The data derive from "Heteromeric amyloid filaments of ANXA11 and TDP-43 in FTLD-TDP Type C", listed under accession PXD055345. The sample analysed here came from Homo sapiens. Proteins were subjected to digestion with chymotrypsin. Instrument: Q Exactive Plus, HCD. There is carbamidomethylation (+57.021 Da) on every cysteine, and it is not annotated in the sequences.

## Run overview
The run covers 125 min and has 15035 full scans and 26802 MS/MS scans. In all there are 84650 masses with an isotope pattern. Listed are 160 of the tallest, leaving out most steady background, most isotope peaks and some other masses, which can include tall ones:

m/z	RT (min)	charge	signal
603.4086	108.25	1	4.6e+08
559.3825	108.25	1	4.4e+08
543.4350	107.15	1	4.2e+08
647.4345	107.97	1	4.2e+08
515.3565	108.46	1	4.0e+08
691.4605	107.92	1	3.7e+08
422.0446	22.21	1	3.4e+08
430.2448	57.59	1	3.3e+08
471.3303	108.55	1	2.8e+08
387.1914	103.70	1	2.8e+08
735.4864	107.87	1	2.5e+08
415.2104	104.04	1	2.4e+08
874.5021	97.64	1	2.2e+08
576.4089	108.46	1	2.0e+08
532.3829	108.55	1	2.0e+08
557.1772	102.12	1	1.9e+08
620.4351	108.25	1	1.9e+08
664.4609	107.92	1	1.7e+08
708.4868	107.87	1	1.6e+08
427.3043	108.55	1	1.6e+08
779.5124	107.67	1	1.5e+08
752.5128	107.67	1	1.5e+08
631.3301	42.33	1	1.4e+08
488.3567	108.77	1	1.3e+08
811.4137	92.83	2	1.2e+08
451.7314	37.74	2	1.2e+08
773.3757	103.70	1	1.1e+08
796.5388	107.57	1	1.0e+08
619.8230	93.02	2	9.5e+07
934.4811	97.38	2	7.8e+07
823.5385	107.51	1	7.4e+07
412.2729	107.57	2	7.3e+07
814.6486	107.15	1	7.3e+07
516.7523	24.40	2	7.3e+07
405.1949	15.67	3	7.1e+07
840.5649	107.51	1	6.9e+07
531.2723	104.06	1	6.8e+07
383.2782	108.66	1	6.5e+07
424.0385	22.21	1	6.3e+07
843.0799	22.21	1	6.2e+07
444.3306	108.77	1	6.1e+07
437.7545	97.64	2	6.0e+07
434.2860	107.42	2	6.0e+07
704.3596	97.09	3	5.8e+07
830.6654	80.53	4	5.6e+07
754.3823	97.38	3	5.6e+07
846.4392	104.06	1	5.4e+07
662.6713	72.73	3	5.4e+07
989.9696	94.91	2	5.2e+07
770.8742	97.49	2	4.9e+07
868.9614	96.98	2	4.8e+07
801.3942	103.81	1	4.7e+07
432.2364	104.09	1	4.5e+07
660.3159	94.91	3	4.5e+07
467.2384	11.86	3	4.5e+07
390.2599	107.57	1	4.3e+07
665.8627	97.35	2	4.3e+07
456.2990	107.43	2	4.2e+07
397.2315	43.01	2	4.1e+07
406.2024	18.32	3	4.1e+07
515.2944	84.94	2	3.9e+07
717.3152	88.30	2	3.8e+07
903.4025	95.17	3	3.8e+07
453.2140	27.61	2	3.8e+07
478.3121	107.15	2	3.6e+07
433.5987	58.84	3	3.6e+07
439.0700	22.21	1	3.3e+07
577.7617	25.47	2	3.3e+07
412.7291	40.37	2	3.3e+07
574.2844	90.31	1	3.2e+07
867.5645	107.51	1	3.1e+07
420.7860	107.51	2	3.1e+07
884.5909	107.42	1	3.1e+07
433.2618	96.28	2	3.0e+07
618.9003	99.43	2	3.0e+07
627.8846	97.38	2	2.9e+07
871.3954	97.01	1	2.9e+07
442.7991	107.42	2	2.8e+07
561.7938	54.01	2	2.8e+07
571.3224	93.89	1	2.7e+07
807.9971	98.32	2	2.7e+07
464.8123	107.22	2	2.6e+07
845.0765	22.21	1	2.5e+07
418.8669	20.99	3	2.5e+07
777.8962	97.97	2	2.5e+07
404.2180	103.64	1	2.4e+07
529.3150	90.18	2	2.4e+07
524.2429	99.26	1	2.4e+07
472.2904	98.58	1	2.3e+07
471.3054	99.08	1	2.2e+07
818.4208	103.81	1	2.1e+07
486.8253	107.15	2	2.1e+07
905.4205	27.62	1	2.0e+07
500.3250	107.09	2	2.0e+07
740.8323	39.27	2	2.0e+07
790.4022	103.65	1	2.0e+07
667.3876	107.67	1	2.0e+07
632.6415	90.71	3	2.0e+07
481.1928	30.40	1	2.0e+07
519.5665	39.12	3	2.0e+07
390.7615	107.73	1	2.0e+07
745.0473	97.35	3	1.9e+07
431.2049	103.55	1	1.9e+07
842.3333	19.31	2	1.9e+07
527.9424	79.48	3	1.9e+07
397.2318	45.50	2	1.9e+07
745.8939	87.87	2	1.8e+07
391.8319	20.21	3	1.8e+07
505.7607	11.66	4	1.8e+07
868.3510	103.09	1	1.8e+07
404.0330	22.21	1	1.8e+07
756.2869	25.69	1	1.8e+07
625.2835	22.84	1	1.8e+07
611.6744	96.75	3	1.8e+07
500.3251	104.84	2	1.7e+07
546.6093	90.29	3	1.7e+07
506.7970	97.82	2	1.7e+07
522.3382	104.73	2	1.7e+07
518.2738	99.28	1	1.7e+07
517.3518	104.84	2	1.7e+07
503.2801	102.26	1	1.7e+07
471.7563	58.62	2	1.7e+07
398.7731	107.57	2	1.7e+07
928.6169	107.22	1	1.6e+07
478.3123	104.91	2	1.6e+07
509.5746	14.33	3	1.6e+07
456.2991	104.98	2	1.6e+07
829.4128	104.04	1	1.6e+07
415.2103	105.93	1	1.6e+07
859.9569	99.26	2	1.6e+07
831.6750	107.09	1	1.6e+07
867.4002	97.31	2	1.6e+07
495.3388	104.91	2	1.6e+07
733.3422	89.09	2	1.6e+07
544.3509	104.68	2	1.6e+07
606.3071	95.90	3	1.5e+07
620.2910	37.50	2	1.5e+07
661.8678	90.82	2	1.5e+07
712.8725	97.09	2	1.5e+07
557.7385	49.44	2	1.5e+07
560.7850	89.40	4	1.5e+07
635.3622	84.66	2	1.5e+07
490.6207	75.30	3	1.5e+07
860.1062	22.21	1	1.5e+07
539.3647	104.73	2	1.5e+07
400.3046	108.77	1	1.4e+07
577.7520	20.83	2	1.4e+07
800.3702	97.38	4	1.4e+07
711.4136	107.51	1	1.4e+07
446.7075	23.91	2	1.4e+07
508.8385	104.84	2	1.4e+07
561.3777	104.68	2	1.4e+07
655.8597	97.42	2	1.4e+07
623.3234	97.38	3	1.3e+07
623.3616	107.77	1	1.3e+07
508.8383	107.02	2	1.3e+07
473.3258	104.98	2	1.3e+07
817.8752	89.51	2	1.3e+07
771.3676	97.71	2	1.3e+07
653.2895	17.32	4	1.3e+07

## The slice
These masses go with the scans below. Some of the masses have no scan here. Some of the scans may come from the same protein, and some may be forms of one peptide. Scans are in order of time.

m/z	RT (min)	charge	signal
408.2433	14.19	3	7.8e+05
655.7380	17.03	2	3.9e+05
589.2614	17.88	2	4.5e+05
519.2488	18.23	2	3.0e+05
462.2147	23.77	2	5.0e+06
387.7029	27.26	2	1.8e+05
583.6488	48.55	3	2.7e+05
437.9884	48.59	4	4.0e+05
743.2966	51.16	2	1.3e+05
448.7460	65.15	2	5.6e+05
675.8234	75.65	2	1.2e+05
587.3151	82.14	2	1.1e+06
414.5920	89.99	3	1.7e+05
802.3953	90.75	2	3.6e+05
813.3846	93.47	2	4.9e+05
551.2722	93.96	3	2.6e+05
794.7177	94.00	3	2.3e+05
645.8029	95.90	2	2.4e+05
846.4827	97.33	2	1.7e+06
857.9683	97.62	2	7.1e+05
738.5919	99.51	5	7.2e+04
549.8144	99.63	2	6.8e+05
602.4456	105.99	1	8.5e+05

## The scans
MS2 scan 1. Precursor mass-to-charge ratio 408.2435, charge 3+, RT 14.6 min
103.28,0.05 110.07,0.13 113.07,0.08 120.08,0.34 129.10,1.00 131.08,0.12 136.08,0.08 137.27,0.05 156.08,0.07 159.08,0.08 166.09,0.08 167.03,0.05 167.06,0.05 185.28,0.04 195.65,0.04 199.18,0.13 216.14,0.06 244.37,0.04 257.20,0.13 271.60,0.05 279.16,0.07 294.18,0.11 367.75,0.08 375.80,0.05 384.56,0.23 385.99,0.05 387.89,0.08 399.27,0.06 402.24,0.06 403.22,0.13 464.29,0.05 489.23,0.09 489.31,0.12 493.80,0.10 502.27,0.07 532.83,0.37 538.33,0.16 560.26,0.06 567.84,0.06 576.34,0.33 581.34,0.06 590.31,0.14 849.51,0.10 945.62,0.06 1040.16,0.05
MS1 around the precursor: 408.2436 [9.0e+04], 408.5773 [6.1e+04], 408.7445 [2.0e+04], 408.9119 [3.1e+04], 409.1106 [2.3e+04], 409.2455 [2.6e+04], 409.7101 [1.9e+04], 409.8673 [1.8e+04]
Suggested sequence: ASSKDAIKKKF
P(correct): 99%
Alternative assignments: none
Source protein: Destrin (DSTN, P60981) (or a close relative)
Marked peaks: immonium F 120.08, a2 131.08, b2 159.08, y1 166.09, y2 294.18, y6^2+ 367.75, y10^3+ 384.56, precursor-H2O^3+ 402.24, b5 489.23, y8^2+ 489.31, y9^2+ 532.83, b6 560.26, y10^2+ 576.34, y7 849.51

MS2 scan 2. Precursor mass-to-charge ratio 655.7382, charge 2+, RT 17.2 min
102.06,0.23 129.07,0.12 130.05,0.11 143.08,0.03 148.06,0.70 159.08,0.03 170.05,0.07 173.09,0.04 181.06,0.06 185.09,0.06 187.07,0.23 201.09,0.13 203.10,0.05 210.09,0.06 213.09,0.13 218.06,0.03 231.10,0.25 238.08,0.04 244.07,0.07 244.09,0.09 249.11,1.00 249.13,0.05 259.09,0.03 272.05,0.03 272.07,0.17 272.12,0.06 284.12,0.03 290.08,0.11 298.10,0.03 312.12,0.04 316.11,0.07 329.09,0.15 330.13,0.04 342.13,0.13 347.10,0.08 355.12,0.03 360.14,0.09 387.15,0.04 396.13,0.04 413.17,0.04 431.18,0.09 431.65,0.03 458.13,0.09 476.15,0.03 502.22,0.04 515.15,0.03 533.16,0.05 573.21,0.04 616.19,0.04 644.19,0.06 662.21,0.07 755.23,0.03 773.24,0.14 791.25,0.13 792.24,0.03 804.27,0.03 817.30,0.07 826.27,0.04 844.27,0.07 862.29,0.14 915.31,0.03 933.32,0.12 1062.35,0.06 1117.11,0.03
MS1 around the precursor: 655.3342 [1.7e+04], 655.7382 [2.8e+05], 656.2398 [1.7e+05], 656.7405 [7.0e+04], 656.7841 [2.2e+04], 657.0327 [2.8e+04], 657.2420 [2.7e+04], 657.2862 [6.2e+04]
Suggested sequence: ECGEGEEAAETE
P(correct): 99%
Alternative assignments: none
Source protein: Elongation factor Ts, mitochondrial (TSFM, P43897)
Marked peaks: a1 102.06, y1-H2O 130.05, internal-AA 143.08, y1 148.06, internal-GE-CO 159.08, internal-EA-CO 173.09, internal-GE 187.07, internal-EA 201.09, internal-CG 218.06, y2-H2O 231.10, internal-GEG 244.09, y2 249.11, internal-EE 259.09, b2-H2O 272.07, internal-EAA 272.12, b2 290.08, internal-EGE-H2O 298.10, internal-EEA-H2O 312.12, internal-EGE 316.11, b3-H2O 329.09, internal-EEA 330.13, b3 347.10, y3-H2O 360.14, internal-GEEA 387.15, y4-H2O 431.18, b4-H2O 458.13, b4 476.15, y5-H2O 502.22, b5-H2O 515.15, b5 533.16, b6-H2O 644.19, b6 662.21, b7-H2O 773.24, b7 791.25, b8-H2O 844.27, b8 862.29, b9-H2O 915.31, b9 933.32, b10 1062.35

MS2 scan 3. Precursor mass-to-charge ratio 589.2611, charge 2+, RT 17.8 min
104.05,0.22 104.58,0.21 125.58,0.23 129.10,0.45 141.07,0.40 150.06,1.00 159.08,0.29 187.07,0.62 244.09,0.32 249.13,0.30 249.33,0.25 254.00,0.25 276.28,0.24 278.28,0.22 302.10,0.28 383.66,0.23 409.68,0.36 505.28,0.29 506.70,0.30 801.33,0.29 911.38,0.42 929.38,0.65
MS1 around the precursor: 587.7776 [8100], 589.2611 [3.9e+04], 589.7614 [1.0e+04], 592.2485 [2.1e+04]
Suggested sequence: ADGEDGQKQVM
P(correct): 99%
Alternative assignments: none
Source protein: ATP-binding cassette sub-family D member 2 (ABCD2, Q9UBJ2)
Marked peaks: immonium M 104.05, y1 150.06, a2 159.08, b2 187.07, b3 244.09, y2 249.13, internal-DGE 302.10, y4 505.28, b8 801.33, b9-H2O 911.38, b9 929.38

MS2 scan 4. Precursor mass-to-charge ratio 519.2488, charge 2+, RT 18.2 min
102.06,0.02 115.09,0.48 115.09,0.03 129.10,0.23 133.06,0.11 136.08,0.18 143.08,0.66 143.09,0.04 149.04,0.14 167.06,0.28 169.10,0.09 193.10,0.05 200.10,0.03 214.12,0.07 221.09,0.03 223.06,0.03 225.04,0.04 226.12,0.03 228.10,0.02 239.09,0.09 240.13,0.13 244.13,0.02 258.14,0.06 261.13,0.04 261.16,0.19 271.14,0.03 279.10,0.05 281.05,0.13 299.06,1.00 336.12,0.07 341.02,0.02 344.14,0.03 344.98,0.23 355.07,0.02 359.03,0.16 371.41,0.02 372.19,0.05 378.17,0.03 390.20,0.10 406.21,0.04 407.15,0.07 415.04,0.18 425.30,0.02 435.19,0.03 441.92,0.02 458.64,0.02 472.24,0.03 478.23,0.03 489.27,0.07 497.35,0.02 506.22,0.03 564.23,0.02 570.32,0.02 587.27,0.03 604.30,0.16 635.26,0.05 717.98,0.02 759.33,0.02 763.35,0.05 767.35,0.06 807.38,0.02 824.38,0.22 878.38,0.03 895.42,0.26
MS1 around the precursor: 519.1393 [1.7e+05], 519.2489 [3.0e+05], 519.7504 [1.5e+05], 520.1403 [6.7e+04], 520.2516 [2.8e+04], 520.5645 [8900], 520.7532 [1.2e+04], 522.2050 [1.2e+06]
Suggested sequence: AAAGYDVEKN
P(correct): 99%
Alternative assignments: none
Source protein: Histone H1.4 (H1-4, P10412) (or a close relative)
Marked peaks: immonium E 102.06, a2 115.09, y1 133.06, immonium Y 136.08, b2 143.08, internal-AAG 200.10, b3 214.12, internal-EK-H2O 240.13, y2-NH3 244.13, internal-EK 258.14, y2 261.16, b4 271.14, internal-YD 279.10, internal-GYD 336.12, internal-DVE 344.14, y3-H2O 372.19, internal-YDV 378.17, y3 390.20, internal-AGYD 407.15, internal-GYDV 435.19, y4-NH3 472.24, y4 489.27, y5-NH3 587.27, y5 604.30, b8-H2O 759.33, y6 767.35, y7 824.38, y8-NH3 878.38, y8 895.42

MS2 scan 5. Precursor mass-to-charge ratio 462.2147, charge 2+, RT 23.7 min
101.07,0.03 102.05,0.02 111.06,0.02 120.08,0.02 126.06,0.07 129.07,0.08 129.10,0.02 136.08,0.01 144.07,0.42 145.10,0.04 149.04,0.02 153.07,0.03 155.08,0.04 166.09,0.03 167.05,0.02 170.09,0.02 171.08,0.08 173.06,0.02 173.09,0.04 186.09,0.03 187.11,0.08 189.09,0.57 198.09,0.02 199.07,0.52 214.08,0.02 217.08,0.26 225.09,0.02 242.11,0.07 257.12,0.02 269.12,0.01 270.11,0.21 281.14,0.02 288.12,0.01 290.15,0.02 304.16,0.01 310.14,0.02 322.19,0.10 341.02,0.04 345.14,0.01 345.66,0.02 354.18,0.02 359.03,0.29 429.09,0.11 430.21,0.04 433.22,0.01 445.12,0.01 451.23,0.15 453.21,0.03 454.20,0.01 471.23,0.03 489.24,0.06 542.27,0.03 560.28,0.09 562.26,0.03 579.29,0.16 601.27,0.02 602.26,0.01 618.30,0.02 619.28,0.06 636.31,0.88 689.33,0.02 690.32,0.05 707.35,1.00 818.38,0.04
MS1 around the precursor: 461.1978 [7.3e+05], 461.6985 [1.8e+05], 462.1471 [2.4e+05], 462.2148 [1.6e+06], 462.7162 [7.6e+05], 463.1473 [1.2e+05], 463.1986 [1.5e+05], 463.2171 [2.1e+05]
Suggested sequence: DTAGQERF
P(correct): 99%
Alternative assignments: none
Source protein: Ras-related protein Rab-35 (RAB35, Q15286) (or a close relative)
Marked peaks: immonium Q 101.07, immonium E 102.05, immonium F 120.08, internal-AG 129.07, internal-TA-CO 145.10, internal-TA-H2O 155.08, y1 166.09, internal-TA 173.09, internal-GQ 186.09, a2 189.09, b2-H2O 199.07, b2 217.08, internal-AGQ 257.12, b3-H2O 270.11, y4-H2O^2+ 281.14, b3 288.12, y4^2+ 290.15, y5-NH3^2+ 310.14, y2 322.19, b4 345.14, y6-NH3^2+ 345.66, y6^2+ 354.18, y3-H2O 433.22, y3 451.23, precursor-H2O^2+ 453.21, internal-GQER 471.23, y4-NH3 562.26, y4 579.29, y5-H2O 618.30, y5-NH3 619.28, y5 636.31, y6-H2O 689.33, y6-NH3 690.32, y6 707.35

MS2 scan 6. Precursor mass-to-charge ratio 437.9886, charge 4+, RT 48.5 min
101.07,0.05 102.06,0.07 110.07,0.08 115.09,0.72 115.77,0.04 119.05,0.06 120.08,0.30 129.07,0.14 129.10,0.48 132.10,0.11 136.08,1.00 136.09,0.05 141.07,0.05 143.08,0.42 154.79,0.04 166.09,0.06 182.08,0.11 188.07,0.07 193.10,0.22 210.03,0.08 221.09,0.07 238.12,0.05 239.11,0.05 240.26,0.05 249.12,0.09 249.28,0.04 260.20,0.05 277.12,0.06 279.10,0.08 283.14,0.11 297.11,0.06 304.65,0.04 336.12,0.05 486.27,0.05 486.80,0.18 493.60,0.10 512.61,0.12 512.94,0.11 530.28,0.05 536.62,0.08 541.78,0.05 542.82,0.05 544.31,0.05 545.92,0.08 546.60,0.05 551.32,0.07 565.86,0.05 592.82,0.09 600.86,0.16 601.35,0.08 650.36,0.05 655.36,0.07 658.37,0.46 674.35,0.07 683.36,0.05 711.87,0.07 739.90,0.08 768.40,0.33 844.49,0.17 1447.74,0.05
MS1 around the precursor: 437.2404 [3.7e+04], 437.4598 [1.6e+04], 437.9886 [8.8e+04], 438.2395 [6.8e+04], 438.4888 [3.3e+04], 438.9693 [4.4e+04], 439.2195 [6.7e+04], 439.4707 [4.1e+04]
Suggested sequence: AAAGYDVEKNNSRIKL
P(correct): 99%
Alternative assignments: none
Source protein: Histone H1.4 (H1-4, P10412) (or a close relative)
Marked peaks: internal-AG-CO 101.07, immonium E 102.06, a2 115.09, internal-AG 129.07, y1 132.10, immonium Y 136.08, b2 143.08, internal-GY-CO 193.10, internal-GY 221.09, y2 260.20, internal-YD 279.10, internal-GYD 336.12, y8^2+ 486.80, y12^3+ 493.60, y13^3+ 512.61, y9^2+ 551.32, y10^2+ 600.86, y11^2+ 658.37, y12^2+ 739.90, y13^2+ 768.40, y7 844.49

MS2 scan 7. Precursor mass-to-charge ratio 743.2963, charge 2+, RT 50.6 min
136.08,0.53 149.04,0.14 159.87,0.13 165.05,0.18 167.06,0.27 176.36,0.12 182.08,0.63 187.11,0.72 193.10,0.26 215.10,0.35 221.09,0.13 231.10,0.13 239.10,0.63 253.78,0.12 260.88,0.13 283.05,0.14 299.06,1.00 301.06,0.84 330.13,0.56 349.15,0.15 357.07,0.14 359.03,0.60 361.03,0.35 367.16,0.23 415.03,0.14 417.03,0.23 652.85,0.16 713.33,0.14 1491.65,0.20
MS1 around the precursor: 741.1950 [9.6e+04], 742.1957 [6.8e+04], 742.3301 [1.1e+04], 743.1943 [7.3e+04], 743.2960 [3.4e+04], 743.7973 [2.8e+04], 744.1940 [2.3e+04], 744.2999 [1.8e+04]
Suggested sequence: DVDVDDTTEEQGY
P(correct): 90%
Alternative assignments: none
Source protein: Protein-serine O-palmitoleoyltransferase porcupine (PORCN, Q9H237)
Marked peaks: immonium Y 136.08, y1 182.08, a2 187.11, b2 215.10, y2 239.10, b3 330.13, y3-H2O 349.15, y3 367.16

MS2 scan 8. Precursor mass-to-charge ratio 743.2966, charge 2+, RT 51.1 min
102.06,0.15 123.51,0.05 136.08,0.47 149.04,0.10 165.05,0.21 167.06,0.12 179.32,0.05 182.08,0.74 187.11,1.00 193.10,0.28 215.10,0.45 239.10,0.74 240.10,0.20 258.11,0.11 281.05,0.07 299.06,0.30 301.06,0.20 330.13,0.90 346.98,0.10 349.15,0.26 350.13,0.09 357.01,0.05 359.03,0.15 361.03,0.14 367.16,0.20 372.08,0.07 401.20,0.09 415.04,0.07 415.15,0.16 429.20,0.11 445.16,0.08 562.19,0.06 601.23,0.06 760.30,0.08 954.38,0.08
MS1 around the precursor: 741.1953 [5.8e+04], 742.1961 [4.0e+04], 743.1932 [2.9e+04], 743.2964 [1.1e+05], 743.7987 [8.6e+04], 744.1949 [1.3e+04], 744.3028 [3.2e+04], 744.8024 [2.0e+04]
The same precursor as scan 7. Shared peaks include scan 7's b2, b3, y1, y2 and y3.
Suggested sequence: DVDVDDTTEEQGY
P(correct): 99%
Alternative assignments: none
Source protein: Protein-serine O-palmitoleoyltransferase porcupine (PORCN, Q9H237)
Marked peaks: immonium E 102.06, immonium Y 136.08, y1 182.08, a2 187.11, b2 215.10, y2 239.10, internal-EQ-H2O 240.10, internal-EQ 258.11, b3 330.13, y3-H2O 349.15, y3-NH3 350.13, y3 367.16, a4 401.20, b4 429.20, internal-DVDD 445.16, b7 760.30

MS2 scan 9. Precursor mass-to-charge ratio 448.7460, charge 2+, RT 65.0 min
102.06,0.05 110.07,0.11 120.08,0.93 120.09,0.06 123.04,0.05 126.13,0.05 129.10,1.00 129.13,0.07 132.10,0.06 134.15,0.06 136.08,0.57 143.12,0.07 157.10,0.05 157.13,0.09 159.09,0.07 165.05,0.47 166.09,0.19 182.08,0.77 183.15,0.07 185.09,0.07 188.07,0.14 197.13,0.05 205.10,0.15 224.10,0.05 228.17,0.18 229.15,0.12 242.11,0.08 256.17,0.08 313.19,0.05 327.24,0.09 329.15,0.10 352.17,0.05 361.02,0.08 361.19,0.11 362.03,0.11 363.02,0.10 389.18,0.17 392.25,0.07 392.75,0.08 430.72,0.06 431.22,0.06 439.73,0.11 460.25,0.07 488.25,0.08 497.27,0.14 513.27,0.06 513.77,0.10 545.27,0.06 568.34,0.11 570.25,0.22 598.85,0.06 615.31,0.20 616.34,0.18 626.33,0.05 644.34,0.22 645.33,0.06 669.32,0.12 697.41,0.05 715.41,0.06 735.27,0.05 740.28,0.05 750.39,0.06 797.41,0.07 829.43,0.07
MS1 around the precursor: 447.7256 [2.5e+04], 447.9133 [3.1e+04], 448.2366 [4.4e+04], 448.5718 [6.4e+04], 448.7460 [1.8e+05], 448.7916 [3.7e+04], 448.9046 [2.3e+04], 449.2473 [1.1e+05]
Suggested sequence: VKVPSGFY
P(correct): 90%
Alternative assignments: none
Source protein: Elongation factor Ts, mitochondrial (TSFM, P43897)
Marked peaks: immonium F 120.08, immonium Y 136.08, y1 182.08, internal-PSG-H2O 224.10, b2 228.17, internal-PSG 242.11, b5^2+ 256.17, b3 327.24, y2 329.15, internal-PSGF 389.18, b6 568.34, y5 570.25, y6 669.32, b7-H2O 697.41, b7 715.41, y7 797.41

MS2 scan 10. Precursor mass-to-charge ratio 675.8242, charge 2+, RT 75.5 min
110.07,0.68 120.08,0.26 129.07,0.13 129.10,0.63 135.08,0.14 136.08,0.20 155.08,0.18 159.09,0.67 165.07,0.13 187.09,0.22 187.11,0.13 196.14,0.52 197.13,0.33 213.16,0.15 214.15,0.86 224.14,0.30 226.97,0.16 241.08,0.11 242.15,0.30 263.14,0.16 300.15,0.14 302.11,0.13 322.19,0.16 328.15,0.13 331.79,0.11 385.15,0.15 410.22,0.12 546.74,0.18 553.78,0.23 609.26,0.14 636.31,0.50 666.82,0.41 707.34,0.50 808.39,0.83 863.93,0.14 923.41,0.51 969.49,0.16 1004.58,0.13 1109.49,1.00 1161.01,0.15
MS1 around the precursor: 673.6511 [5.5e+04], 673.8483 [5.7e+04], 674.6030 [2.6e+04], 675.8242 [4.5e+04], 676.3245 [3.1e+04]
Compared with scan 5, the neutral mass is about 427.22 Da heavier. Shared peaks include scan 5's y2, y5 and y6.
Suggested sequence: QIWDTAGQERF
P(correct): 70%
Alternative assignments: QLWDTAGQERF, 30%
The I/L forms fit the peaks equally well.
Source protein: Ras-related protein Rab-35 (RAB35, Q15286) (or a close relative)
Marked peaks (best match): immonium F 120.08, internal-AG 129.07, immonium W 159.09, a2 214.15, b2-H2O 224.14, b2 242.15, internal-WD 302.11, y2 322.19, b3-H2O 410.22, y9-NH3^2+ 546.74, y5 636.31, precursor-H2O^2+ 666.82, y6 707.34, y7 808.39, y8 923.41, y9 1109.49

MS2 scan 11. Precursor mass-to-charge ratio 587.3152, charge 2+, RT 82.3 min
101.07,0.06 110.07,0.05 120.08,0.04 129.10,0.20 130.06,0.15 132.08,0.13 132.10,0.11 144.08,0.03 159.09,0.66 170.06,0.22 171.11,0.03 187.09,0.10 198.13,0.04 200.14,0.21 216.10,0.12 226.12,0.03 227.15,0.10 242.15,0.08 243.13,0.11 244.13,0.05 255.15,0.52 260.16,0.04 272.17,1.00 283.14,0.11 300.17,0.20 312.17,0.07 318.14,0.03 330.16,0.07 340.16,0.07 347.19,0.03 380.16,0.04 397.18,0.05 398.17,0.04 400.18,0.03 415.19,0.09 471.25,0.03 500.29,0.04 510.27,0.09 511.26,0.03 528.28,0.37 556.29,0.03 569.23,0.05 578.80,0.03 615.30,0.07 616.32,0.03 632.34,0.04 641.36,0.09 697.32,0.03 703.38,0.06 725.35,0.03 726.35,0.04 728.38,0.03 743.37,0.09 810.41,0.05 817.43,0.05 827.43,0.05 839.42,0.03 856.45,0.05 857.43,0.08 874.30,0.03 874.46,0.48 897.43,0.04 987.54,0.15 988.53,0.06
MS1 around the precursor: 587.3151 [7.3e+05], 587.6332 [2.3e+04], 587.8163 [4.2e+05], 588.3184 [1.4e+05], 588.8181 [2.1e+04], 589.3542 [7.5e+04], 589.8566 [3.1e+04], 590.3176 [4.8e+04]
Suggested sequence: WLGNDKISQL
P(correct): 99%
Alternative assignments: none
Source protein: Fibrinogen beta chain (FGB, P02675)
Marked peaks: immonium Q 101.07, y1 132.10, immonium W 159.09, internal-LG 171.11, internal-SQ 216.10, y2-H2O 242.15, y2-NH3 243.13, internal-DK 244.13, y2 260.16, a2 272.17, b2 300.17, y3-NH3 330.16, y3 347.19, internal-LGND 400.18, internal-GNDK 415.19, b5-NH3 569.23, precursor-NH3^2+ 578.80, b6-NH3 697.32, b7-NH3 810.41, y7 817.43, b7 827.43, y8-H2O 856.45, y8-NH3 857.43, y8 874.46, b8-NH3 897.43, y9 987.54

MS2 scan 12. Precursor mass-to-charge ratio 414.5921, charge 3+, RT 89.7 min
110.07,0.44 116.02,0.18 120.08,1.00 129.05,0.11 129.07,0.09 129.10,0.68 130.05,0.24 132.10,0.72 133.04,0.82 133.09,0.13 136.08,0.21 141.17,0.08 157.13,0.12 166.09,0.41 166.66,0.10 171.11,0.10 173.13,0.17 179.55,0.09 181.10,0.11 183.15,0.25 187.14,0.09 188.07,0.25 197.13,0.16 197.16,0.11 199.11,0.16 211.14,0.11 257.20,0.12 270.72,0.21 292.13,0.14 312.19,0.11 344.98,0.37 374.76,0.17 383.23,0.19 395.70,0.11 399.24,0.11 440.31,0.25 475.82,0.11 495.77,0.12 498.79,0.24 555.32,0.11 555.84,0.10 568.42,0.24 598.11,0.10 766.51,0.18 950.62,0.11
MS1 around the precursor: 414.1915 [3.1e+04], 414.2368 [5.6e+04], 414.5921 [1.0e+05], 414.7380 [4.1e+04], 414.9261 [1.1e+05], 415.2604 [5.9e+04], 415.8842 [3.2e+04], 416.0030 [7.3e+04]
Suggested sequence: KKVVLPTLACL
P(correct): 99%
Alternative assignments: none
Source protein: 1-phosphatidylinositol 4,5-bisphosphate phosphodiesterase beta-1 (PLCB1, Q9NQ66)
Marked peaks: b2^2+ 129.10, y1 132.10, immonium C(cam) 133.04, b2 257.20, y2 292.13, internal-LPT 312.19, b7-H2O^2+ 374.76, internal-PTLA 383.23, b8^2+ 440.31, b9^2+ 475.82, b10^2+ 555.84, b5 568.42, b7 766.51

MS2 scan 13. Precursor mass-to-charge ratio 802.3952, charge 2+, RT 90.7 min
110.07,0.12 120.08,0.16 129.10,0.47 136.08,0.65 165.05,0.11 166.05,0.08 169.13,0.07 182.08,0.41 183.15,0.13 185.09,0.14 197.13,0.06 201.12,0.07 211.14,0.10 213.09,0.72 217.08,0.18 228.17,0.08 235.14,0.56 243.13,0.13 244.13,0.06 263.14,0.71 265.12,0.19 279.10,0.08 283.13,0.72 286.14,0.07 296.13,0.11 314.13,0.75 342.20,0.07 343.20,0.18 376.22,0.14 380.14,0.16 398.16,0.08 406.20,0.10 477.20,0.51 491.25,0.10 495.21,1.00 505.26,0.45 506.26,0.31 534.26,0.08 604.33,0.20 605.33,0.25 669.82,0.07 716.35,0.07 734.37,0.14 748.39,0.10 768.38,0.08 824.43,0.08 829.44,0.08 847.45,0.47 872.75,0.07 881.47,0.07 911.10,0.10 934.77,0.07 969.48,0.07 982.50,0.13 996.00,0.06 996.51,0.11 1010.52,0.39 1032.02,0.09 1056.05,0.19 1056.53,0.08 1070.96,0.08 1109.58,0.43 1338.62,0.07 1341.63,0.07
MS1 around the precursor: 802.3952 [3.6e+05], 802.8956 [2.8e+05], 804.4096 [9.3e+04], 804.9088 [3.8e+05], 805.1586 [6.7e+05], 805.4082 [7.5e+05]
Suggested sequence: VYIEVKDYVPDTY
P(correct): 99%
Alternative assignments: none
Source protein: 1-phosphatidylinositol 4,5-bisphosphate phosphodiesterase beta-1 (PLCB1, Q9NQ66)
Marked peaks: immonium Y 136.08, internal-VP-CO 169.13, y1 182.08, internal-PD-CO 185.09, internal-VP 197.13, internal-PD 213.09, internal-DT 217.08, internal-VK 228.17, a2 235.14, internal-IE 243.13, internal-KD 244.13, b2 263.14, y2-H2O 265.12, internal-DY 279.10, y2 283.13, internal-PDT-H2O 296.13, internal-PDT 314.13, internal-IEV 342.20, internal-VKD 343.20, b3 376.22, y3-H2O 380.14, y3 398.16, internal-YIE 406.20, y4-H2O 477.20, y4 495.21, b4 505.26, internal-VKDY 506.26, b5 604.33, b7-H2O 829.44, b7 847.45, b8 1010.52, b9 1109.58

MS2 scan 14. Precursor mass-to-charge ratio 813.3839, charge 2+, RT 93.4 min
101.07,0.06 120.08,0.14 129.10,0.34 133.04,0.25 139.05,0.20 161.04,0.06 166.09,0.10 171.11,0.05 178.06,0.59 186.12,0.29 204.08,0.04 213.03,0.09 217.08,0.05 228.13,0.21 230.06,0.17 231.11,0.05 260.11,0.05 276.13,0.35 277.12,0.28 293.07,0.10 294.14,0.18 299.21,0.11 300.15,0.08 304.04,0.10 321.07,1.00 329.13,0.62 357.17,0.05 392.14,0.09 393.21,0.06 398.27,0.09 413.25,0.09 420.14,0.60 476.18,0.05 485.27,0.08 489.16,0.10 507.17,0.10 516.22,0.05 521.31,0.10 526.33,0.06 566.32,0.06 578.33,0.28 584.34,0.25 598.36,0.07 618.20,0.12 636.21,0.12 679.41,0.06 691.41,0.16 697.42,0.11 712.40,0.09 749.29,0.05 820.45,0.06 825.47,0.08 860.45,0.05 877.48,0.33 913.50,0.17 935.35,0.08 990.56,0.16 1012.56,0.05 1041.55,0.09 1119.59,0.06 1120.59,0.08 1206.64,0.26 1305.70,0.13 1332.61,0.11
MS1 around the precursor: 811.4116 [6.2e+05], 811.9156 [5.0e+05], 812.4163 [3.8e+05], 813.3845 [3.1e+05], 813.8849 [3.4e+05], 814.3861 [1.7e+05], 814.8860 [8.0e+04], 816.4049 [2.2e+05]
Suggested sequence: CCVSELGELGKVQF
P(correct): 99%
Alternative assignments: none
Source protein: V-type proton ATPase 116 kDa subunit a 1 (ATP6V0A1, Q93050)
Marked peaks: immonium Q 101.07, immonium F 120.08, a1 133.04, y1 166.09, internal-LG 171.11, internal-GK 186.12, internal-SE 217.08, internal-VQ 228.13, internal-CV 260.11, y2-H2O 276.13, y2-NH3 277.12, a2 293.07, y2 294.14, internal-LGK 299.21, internal-ELG 300.15, b2 321.07, internal-GELG 357.17, a3 392.14, y3 393.21, internal-LGKV 398.27, b3 420.14, internal-CVSE 476.18, b4-H2O 489.16, b4 507.17, y4 521.31, y5 578.33, b5-H2O 618.20, b5 636.21, y6 691.41, b6 749.29, y7 820.45, y8-NH3 860.45, y8 877.48, b8 935.35, y9 990.56, y10 1119.59, y10 isotope 1120.59, y11 1206.64, y12 1305.70, b12 1332.61

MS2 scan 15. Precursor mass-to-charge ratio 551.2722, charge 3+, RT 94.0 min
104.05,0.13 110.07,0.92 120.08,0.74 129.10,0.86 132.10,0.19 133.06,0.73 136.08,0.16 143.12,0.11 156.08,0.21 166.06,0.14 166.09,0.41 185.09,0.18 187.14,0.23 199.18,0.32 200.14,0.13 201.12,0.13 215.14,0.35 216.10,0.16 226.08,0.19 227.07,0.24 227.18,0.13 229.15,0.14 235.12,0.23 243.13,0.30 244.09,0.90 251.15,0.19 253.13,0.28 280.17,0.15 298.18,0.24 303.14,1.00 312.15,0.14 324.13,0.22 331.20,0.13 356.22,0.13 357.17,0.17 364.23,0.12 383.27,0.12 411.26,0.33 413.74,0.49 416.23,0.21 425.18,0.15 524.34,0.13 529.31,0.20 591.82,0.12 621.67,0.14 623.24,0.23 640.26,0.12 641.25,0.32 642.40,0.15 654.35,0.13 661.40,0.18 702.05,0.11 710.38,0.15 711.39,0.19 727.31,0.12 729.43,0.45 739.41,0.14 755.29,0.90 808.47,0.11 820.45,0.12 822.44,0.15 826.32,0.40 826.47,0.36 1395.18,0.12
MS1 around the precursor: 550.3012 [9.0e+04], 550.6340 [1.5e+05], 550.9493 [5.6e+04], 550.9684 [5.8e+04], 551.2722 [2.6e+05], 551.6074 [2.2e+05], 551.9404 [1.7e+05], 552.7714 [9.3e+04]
Suggested sequence: DAHTSENAPSLLIHF
P(correct): 99%
Alternative assignments: none
Source protein: V-type proton ATPase 116 kDa subunit a 1 (ATP6V0A1, Q93050)
Marked peaks: immonium H 110.07, immonium F 120.08, y1 166.09, internal-PS 185.09, internal-LL-CO 199.18, internal-SL 201.12, internal-EN-CO 216.10, internal-EN-H2O 226.08, internal-LL 227.18, internal-EN 244.09, internal-IH 251.15, internal-PSL-H2O 280.17, internal-PSL 298.18, y2 303.14, b3 324.13, internal-LIH 364.23, internal-PSLL 411.26, y7^2+ 413.74, y3 416.23, b4 425.18, internal-PSLLI 524.34, y4 529.31, b6-H2O 623.24, b6 641.25, y5 642.40, internal-PSLLIH 661.40, y6 729.43, b7 755.29, y7-H2O 808.47, b8 826.32, y7 826.47

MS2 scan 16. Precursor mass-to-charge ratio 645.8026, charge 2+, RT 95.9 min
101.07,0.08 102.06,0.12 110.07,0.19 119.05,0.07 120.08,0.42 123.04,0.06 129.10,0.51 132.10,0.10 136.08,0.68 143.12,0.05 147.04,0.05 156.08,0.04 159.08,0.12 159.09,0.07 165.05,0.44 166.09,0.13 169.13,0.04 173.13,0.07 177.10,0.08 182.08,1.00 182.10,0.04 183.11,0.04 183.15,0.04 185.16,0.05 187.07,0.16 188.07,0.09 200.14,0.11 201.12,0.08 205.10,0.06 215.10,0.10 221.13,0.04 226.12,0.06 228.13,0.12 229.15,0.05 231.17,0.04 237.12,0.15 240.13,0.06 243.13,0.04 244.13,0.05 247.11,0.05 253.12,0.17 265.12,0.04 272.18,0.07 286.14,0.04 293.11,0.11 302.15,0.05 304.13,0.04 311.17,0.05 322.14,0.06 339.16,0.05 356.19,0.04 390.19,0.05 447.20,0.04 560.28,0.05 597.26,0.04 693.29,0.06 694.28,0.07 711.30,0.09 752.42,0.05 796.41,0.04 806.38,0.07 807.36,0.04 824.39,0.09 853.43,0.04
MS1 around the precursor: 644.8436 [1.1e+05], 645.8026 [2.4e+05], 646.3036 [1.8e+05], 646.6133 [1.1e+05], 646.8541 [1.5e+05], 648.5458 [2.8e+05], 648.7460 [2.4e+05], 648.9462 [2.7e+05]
Suggested sequence: TYGFQNIVDAY
P(correct): 99%
Alternative assignments: none
Source protein: V-type proton ATPase 116 kDa subunit a 1 (ATP6V0A1, Q93050)
Marked peaks: immonium Q 101.07, immonium F 120.08, immonium Y 136.08, internal-DA-CO 159.08, internal-GF-CO 177.10, y1 182.08, internal-DA 187.07, internal-NI-CO 200.14, internal-GF 205.10, internal-VD 215.10, internal-NI 228.13, a2 237.12, b2-H2O 247.11, y2 253.12, b2 265.12, internal-VDA 286.14, b3-H2O 304.13, b3 322.14, internal-QNI 356.19, internal-GFQN 447.20, b5 597.26, b6-H2O 693.29, b6-NH3 694.28, b6 711.30, b7-H2O 806.38, b7-NH3 807.36, b7 824.39

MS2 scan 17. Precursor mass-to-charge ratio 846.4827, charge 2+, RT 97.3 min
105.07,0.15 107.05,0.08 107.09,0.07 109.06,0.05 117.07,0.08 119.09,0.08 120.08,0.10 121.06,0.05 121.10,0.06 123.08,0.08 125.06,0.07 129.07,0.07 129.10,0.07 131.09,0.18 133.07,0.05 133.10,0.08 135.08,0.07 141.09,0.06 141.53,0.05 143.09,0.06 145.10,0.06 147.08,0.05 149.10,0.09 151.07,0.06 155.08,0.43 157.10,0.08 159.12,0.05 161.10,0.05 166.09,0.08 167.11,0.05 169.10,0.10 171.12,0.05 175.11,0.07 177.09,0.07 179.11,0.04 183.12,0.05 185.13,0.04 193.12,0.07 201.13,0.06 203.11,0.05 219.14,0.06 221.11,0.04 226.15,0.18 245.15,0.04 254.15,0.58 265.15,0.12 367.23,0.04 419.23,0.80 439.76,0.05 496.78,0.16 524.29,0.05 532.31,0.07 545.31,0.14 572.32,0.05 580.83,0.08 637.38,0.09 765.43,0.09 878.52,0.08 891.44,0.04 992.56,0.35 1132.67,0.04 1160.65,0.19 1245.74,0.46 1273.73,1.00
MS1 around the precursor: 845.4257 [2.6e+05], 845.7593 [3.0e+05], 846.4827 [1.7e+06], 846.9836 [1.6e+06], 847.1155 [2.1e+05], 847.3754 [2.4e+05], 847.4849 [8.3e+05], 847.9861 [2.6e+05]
Suggested sequence: RGNPVLQLNPALPGVF
P(correct): 99%
Alternative assignments: none
Source protein: V-type proton ATPase 116 kDa subunit a 1 (ATP6V0A1, Q93050)
Marked peaks: immonium F 120.08, internal-PG 155.08, y1 166.09, internal-PGV 254.15, y2 265.15, internal-LPGV 367.23, y4 419.23, b8^2+ 439.76, b9^2+ 496.78, b5 524.29, y5 532.31, b10^2+ 545.31, b11-NH3^2+ 572.32, b11^2+ 580.83, b6 637.38, b7 765.43, b8 878.52, b9 992.56, b11 1160.65, a12 1245.74, b12 1273.73

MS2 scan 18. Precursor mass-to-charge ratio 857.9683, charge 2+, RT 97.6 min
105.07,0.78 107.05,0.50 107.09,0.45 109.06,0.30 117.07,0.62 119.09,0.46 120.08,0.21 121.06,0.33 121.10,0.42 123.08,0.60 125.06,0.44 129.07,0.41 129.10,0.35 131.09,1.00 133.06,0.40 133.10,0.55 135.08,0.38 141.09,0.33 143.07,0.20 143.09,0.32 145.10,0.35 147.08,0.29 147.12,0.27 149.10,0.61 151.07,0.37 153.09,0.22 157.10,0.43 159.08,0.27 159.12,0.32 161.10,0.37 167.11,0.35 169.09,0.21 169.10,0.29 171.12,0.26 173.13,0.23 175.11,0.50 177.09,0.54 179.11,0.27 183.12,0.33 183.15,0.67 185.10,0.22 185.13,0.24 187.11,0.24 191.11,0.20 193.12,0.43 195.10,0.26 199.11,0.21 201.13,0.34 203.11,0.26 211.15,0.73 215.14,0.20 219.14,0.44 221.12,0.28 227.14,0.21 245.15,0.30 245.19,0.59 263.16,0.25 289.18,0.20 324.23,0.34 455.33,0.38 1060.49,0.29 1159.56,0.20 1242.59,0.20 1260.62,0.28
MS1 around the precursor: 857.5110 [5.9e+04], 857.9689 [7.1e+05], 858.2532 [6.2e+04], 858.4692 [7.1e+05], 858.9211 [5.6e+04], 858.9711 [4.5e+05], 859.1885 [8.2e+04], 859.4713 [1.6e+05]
Suggested sequence: VKWDDDSTIVTPIIL
P(correct): 90%
Alternative assignments: none
Source protein: 1-phosphatidylinositol 4,5-bisphosphate phosphodiesterase beta-1 (PLCB1, Q9NQ66)
Marked peaks: b2-NH3 211.15, y2 245.19, y4 455.33, b9 1060.49, b10 1159.56, b11-H2O 1242.59, b11 1260.62

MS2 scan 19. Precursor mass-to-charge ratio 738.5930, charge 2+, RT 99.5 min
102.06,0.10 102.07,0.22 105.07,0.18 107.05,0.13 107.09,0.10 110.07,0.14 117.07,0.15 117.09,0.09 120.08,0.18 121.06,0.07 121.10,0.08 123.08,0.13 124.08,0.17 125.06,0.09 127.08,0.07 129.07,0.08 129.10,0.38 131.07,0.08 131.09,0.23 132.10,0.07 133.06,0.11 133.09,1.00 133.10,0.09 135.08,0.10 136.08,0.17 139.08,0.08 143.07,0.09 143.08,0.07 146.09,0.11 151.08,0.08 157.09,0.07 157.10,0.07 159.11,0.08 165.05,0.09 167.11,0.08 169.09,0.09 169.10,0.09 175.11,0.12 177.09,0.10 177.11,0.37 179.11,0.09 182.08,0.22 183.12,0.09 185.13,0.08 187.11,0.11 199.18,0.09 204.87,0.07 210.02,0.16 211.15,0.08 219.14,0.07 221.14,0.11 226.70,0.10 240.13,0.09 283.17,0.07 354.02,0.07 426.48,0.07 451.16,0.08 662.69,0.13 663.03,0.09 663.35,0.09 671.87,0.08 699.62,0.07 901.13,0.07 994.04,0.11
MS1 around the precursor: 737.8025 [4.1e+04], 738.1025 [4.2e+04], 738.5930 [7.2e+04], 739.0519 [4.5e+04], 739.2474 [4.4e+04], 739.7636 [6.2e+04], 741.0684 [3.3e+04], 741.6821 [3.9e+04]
Suggested sequence: no confident match

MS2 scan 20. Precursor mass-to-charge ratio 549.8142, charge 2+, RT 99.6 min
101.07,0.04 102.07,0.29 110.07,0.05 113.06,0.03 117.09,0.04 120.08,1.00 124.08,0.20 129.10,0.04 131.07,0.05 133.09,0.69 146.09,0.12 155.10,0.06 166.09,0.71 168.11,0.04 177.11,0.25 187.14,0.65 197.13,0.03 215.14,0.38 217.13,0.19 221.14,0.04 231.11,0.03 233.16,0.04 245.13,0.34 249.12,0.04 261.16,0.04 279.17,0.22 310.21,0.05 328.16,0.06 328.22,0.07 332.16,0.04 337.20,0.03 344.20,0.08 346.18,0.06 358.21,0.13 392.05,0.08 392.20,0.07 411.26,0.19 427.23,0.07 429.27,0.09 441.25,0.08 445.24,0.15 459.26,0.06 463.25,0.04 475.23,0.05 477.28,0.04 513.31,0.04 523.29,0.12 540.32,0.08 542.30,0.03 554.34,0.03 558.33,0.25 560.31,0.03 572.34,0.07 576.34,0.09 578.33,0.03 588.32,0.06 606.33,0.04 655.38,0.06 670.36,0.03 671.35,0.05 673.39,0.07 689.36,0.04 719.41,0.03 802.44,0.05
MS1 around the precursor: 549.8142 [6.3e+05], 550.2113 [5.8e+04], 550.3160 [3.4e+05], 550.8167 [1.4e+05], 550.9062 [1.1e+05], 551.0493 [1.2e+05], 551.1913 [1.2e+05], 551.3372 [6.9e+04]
Suggested sequence: TIITFPFLF
P(correct): 99%
Alternative assignments: none
Source protein: V-type proton ATPase 116 kDa subunit a 1 (ATP6V0A1, Q93050) (or a close relative)
Marked peaks: immonium F 120.08, y1 166.09, a2 187.14, b2-H2O 197.13, b2 215.14, internal-FP-CO 217.13, internal-TF-H2O 231.11, internal-FP 245.13, internal-TF 249.12, y2-H2O 261.16, y2 279.17, b3-H2O 310.21, internal-TFP-H2O 328.16, b3 328.22, internal-TFP 346.18, internal-PFL 358.21, internal-FPF 392.20, b4-H2O 411.26, b4 429.27, internal-ITFP 459.26, y4 523.29, b5-H2O 558.33, b5 576.34, b6-H2O 655.38, y5 670.36, b6 673.39, b7-H2O 802.44

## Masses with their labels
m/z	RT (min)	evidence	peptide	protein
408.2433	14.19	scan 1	ASSKDAIKKKF	DSTN (or a close relative)
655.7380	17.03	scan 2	ECGEGEEAAETE	TSFM
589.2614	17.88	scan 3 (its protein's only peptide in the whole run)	ADGEDGQKQVM	ABCD2 (rests on one peptide)
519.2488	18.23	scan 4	AAAGYDVEKN	H1-4 (or a close relative)
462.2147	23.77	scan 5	DTAGQERF	RAB35 (or a close relative)
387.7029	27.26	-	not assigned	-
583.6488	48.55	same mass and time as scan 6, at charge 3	AAAGYDVEKNNSRIKL	H1-4 (or a close relative)
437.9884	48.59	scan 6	AAAGYDVEKNNSRIKL	H1-4 (or a close relative)
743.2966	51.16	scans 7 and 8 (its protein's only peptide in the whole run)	DVDVDDTTEEQGY	PORCN (rests on one peptide)
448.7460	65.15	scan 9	VKVPSGFY	TSFM
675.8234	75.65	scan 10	QIWDTAGQERF (I or L uncertain)	RAB35 (or a close relative)
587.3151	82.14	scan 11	WLGNDKISQL	FGB
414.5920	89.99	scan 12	KKVVLPTLACL	PLCB1
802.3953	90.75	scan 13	VYIEVKDYVPDTY	PLCB1
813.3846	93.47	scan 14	CCVSELGELGKVQF	ATP6V0A1
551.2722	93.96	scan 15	DAHTSENAPSLLIHF	ATP6V0A1
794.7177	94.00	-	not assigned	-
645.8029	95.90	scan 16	TYGFQNIVDAY	ATP6V0A1
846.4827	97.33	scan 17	RGNPVLQLNPALPGVF	ATP6V0A1
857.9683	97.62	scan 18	VKWDDDSTIVTPIIL	PLCB1
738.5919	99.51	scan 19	not assigned	-
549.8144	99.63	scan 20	TIITFPFLF	ATP6V0A1 (or a close relative)
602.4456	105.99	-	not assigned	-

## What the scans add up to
- Scans 2 and 9: 2 peptides of Elongation factor Ts, mitochondrial (TSFM, P43897). These scans cover residues 205-212 and 314-325 of its 325 residues.
- Scans 4 and 6: 2 peptides of Histone H1.4 (H1-4, P10412). These scans cover residues 67-82 of its 219 residues. Each could also come from a close relative.
- Scans 5 and 10: 2 peptides of Ras-related protein Rab-35 (RAB35, Q15286). These scans cover residues 60-70 of its 201 residues. Each could also come from a close relative.
- Scans 12, 13 and 18: 3 peptides of 1-phosphatidylinositol 4,5-bisphosphate phosphodiesterase beta-1 (PLCB1, Q9NQ66). These scans cover residues 29-43, 735-745 and 791-803 of its 1216 residues.
- Scans 14, 15, 16, 17 and 20: 5 peptides of V-type proton ATPase 116 kDa subunit a 1 (ATP6V0A1, Q93050). These scans cover residues 24-37, 371-381, 395-403, 495-510 and 598-612 of its 837 residues. 1 of the peptides could also come from a close relative.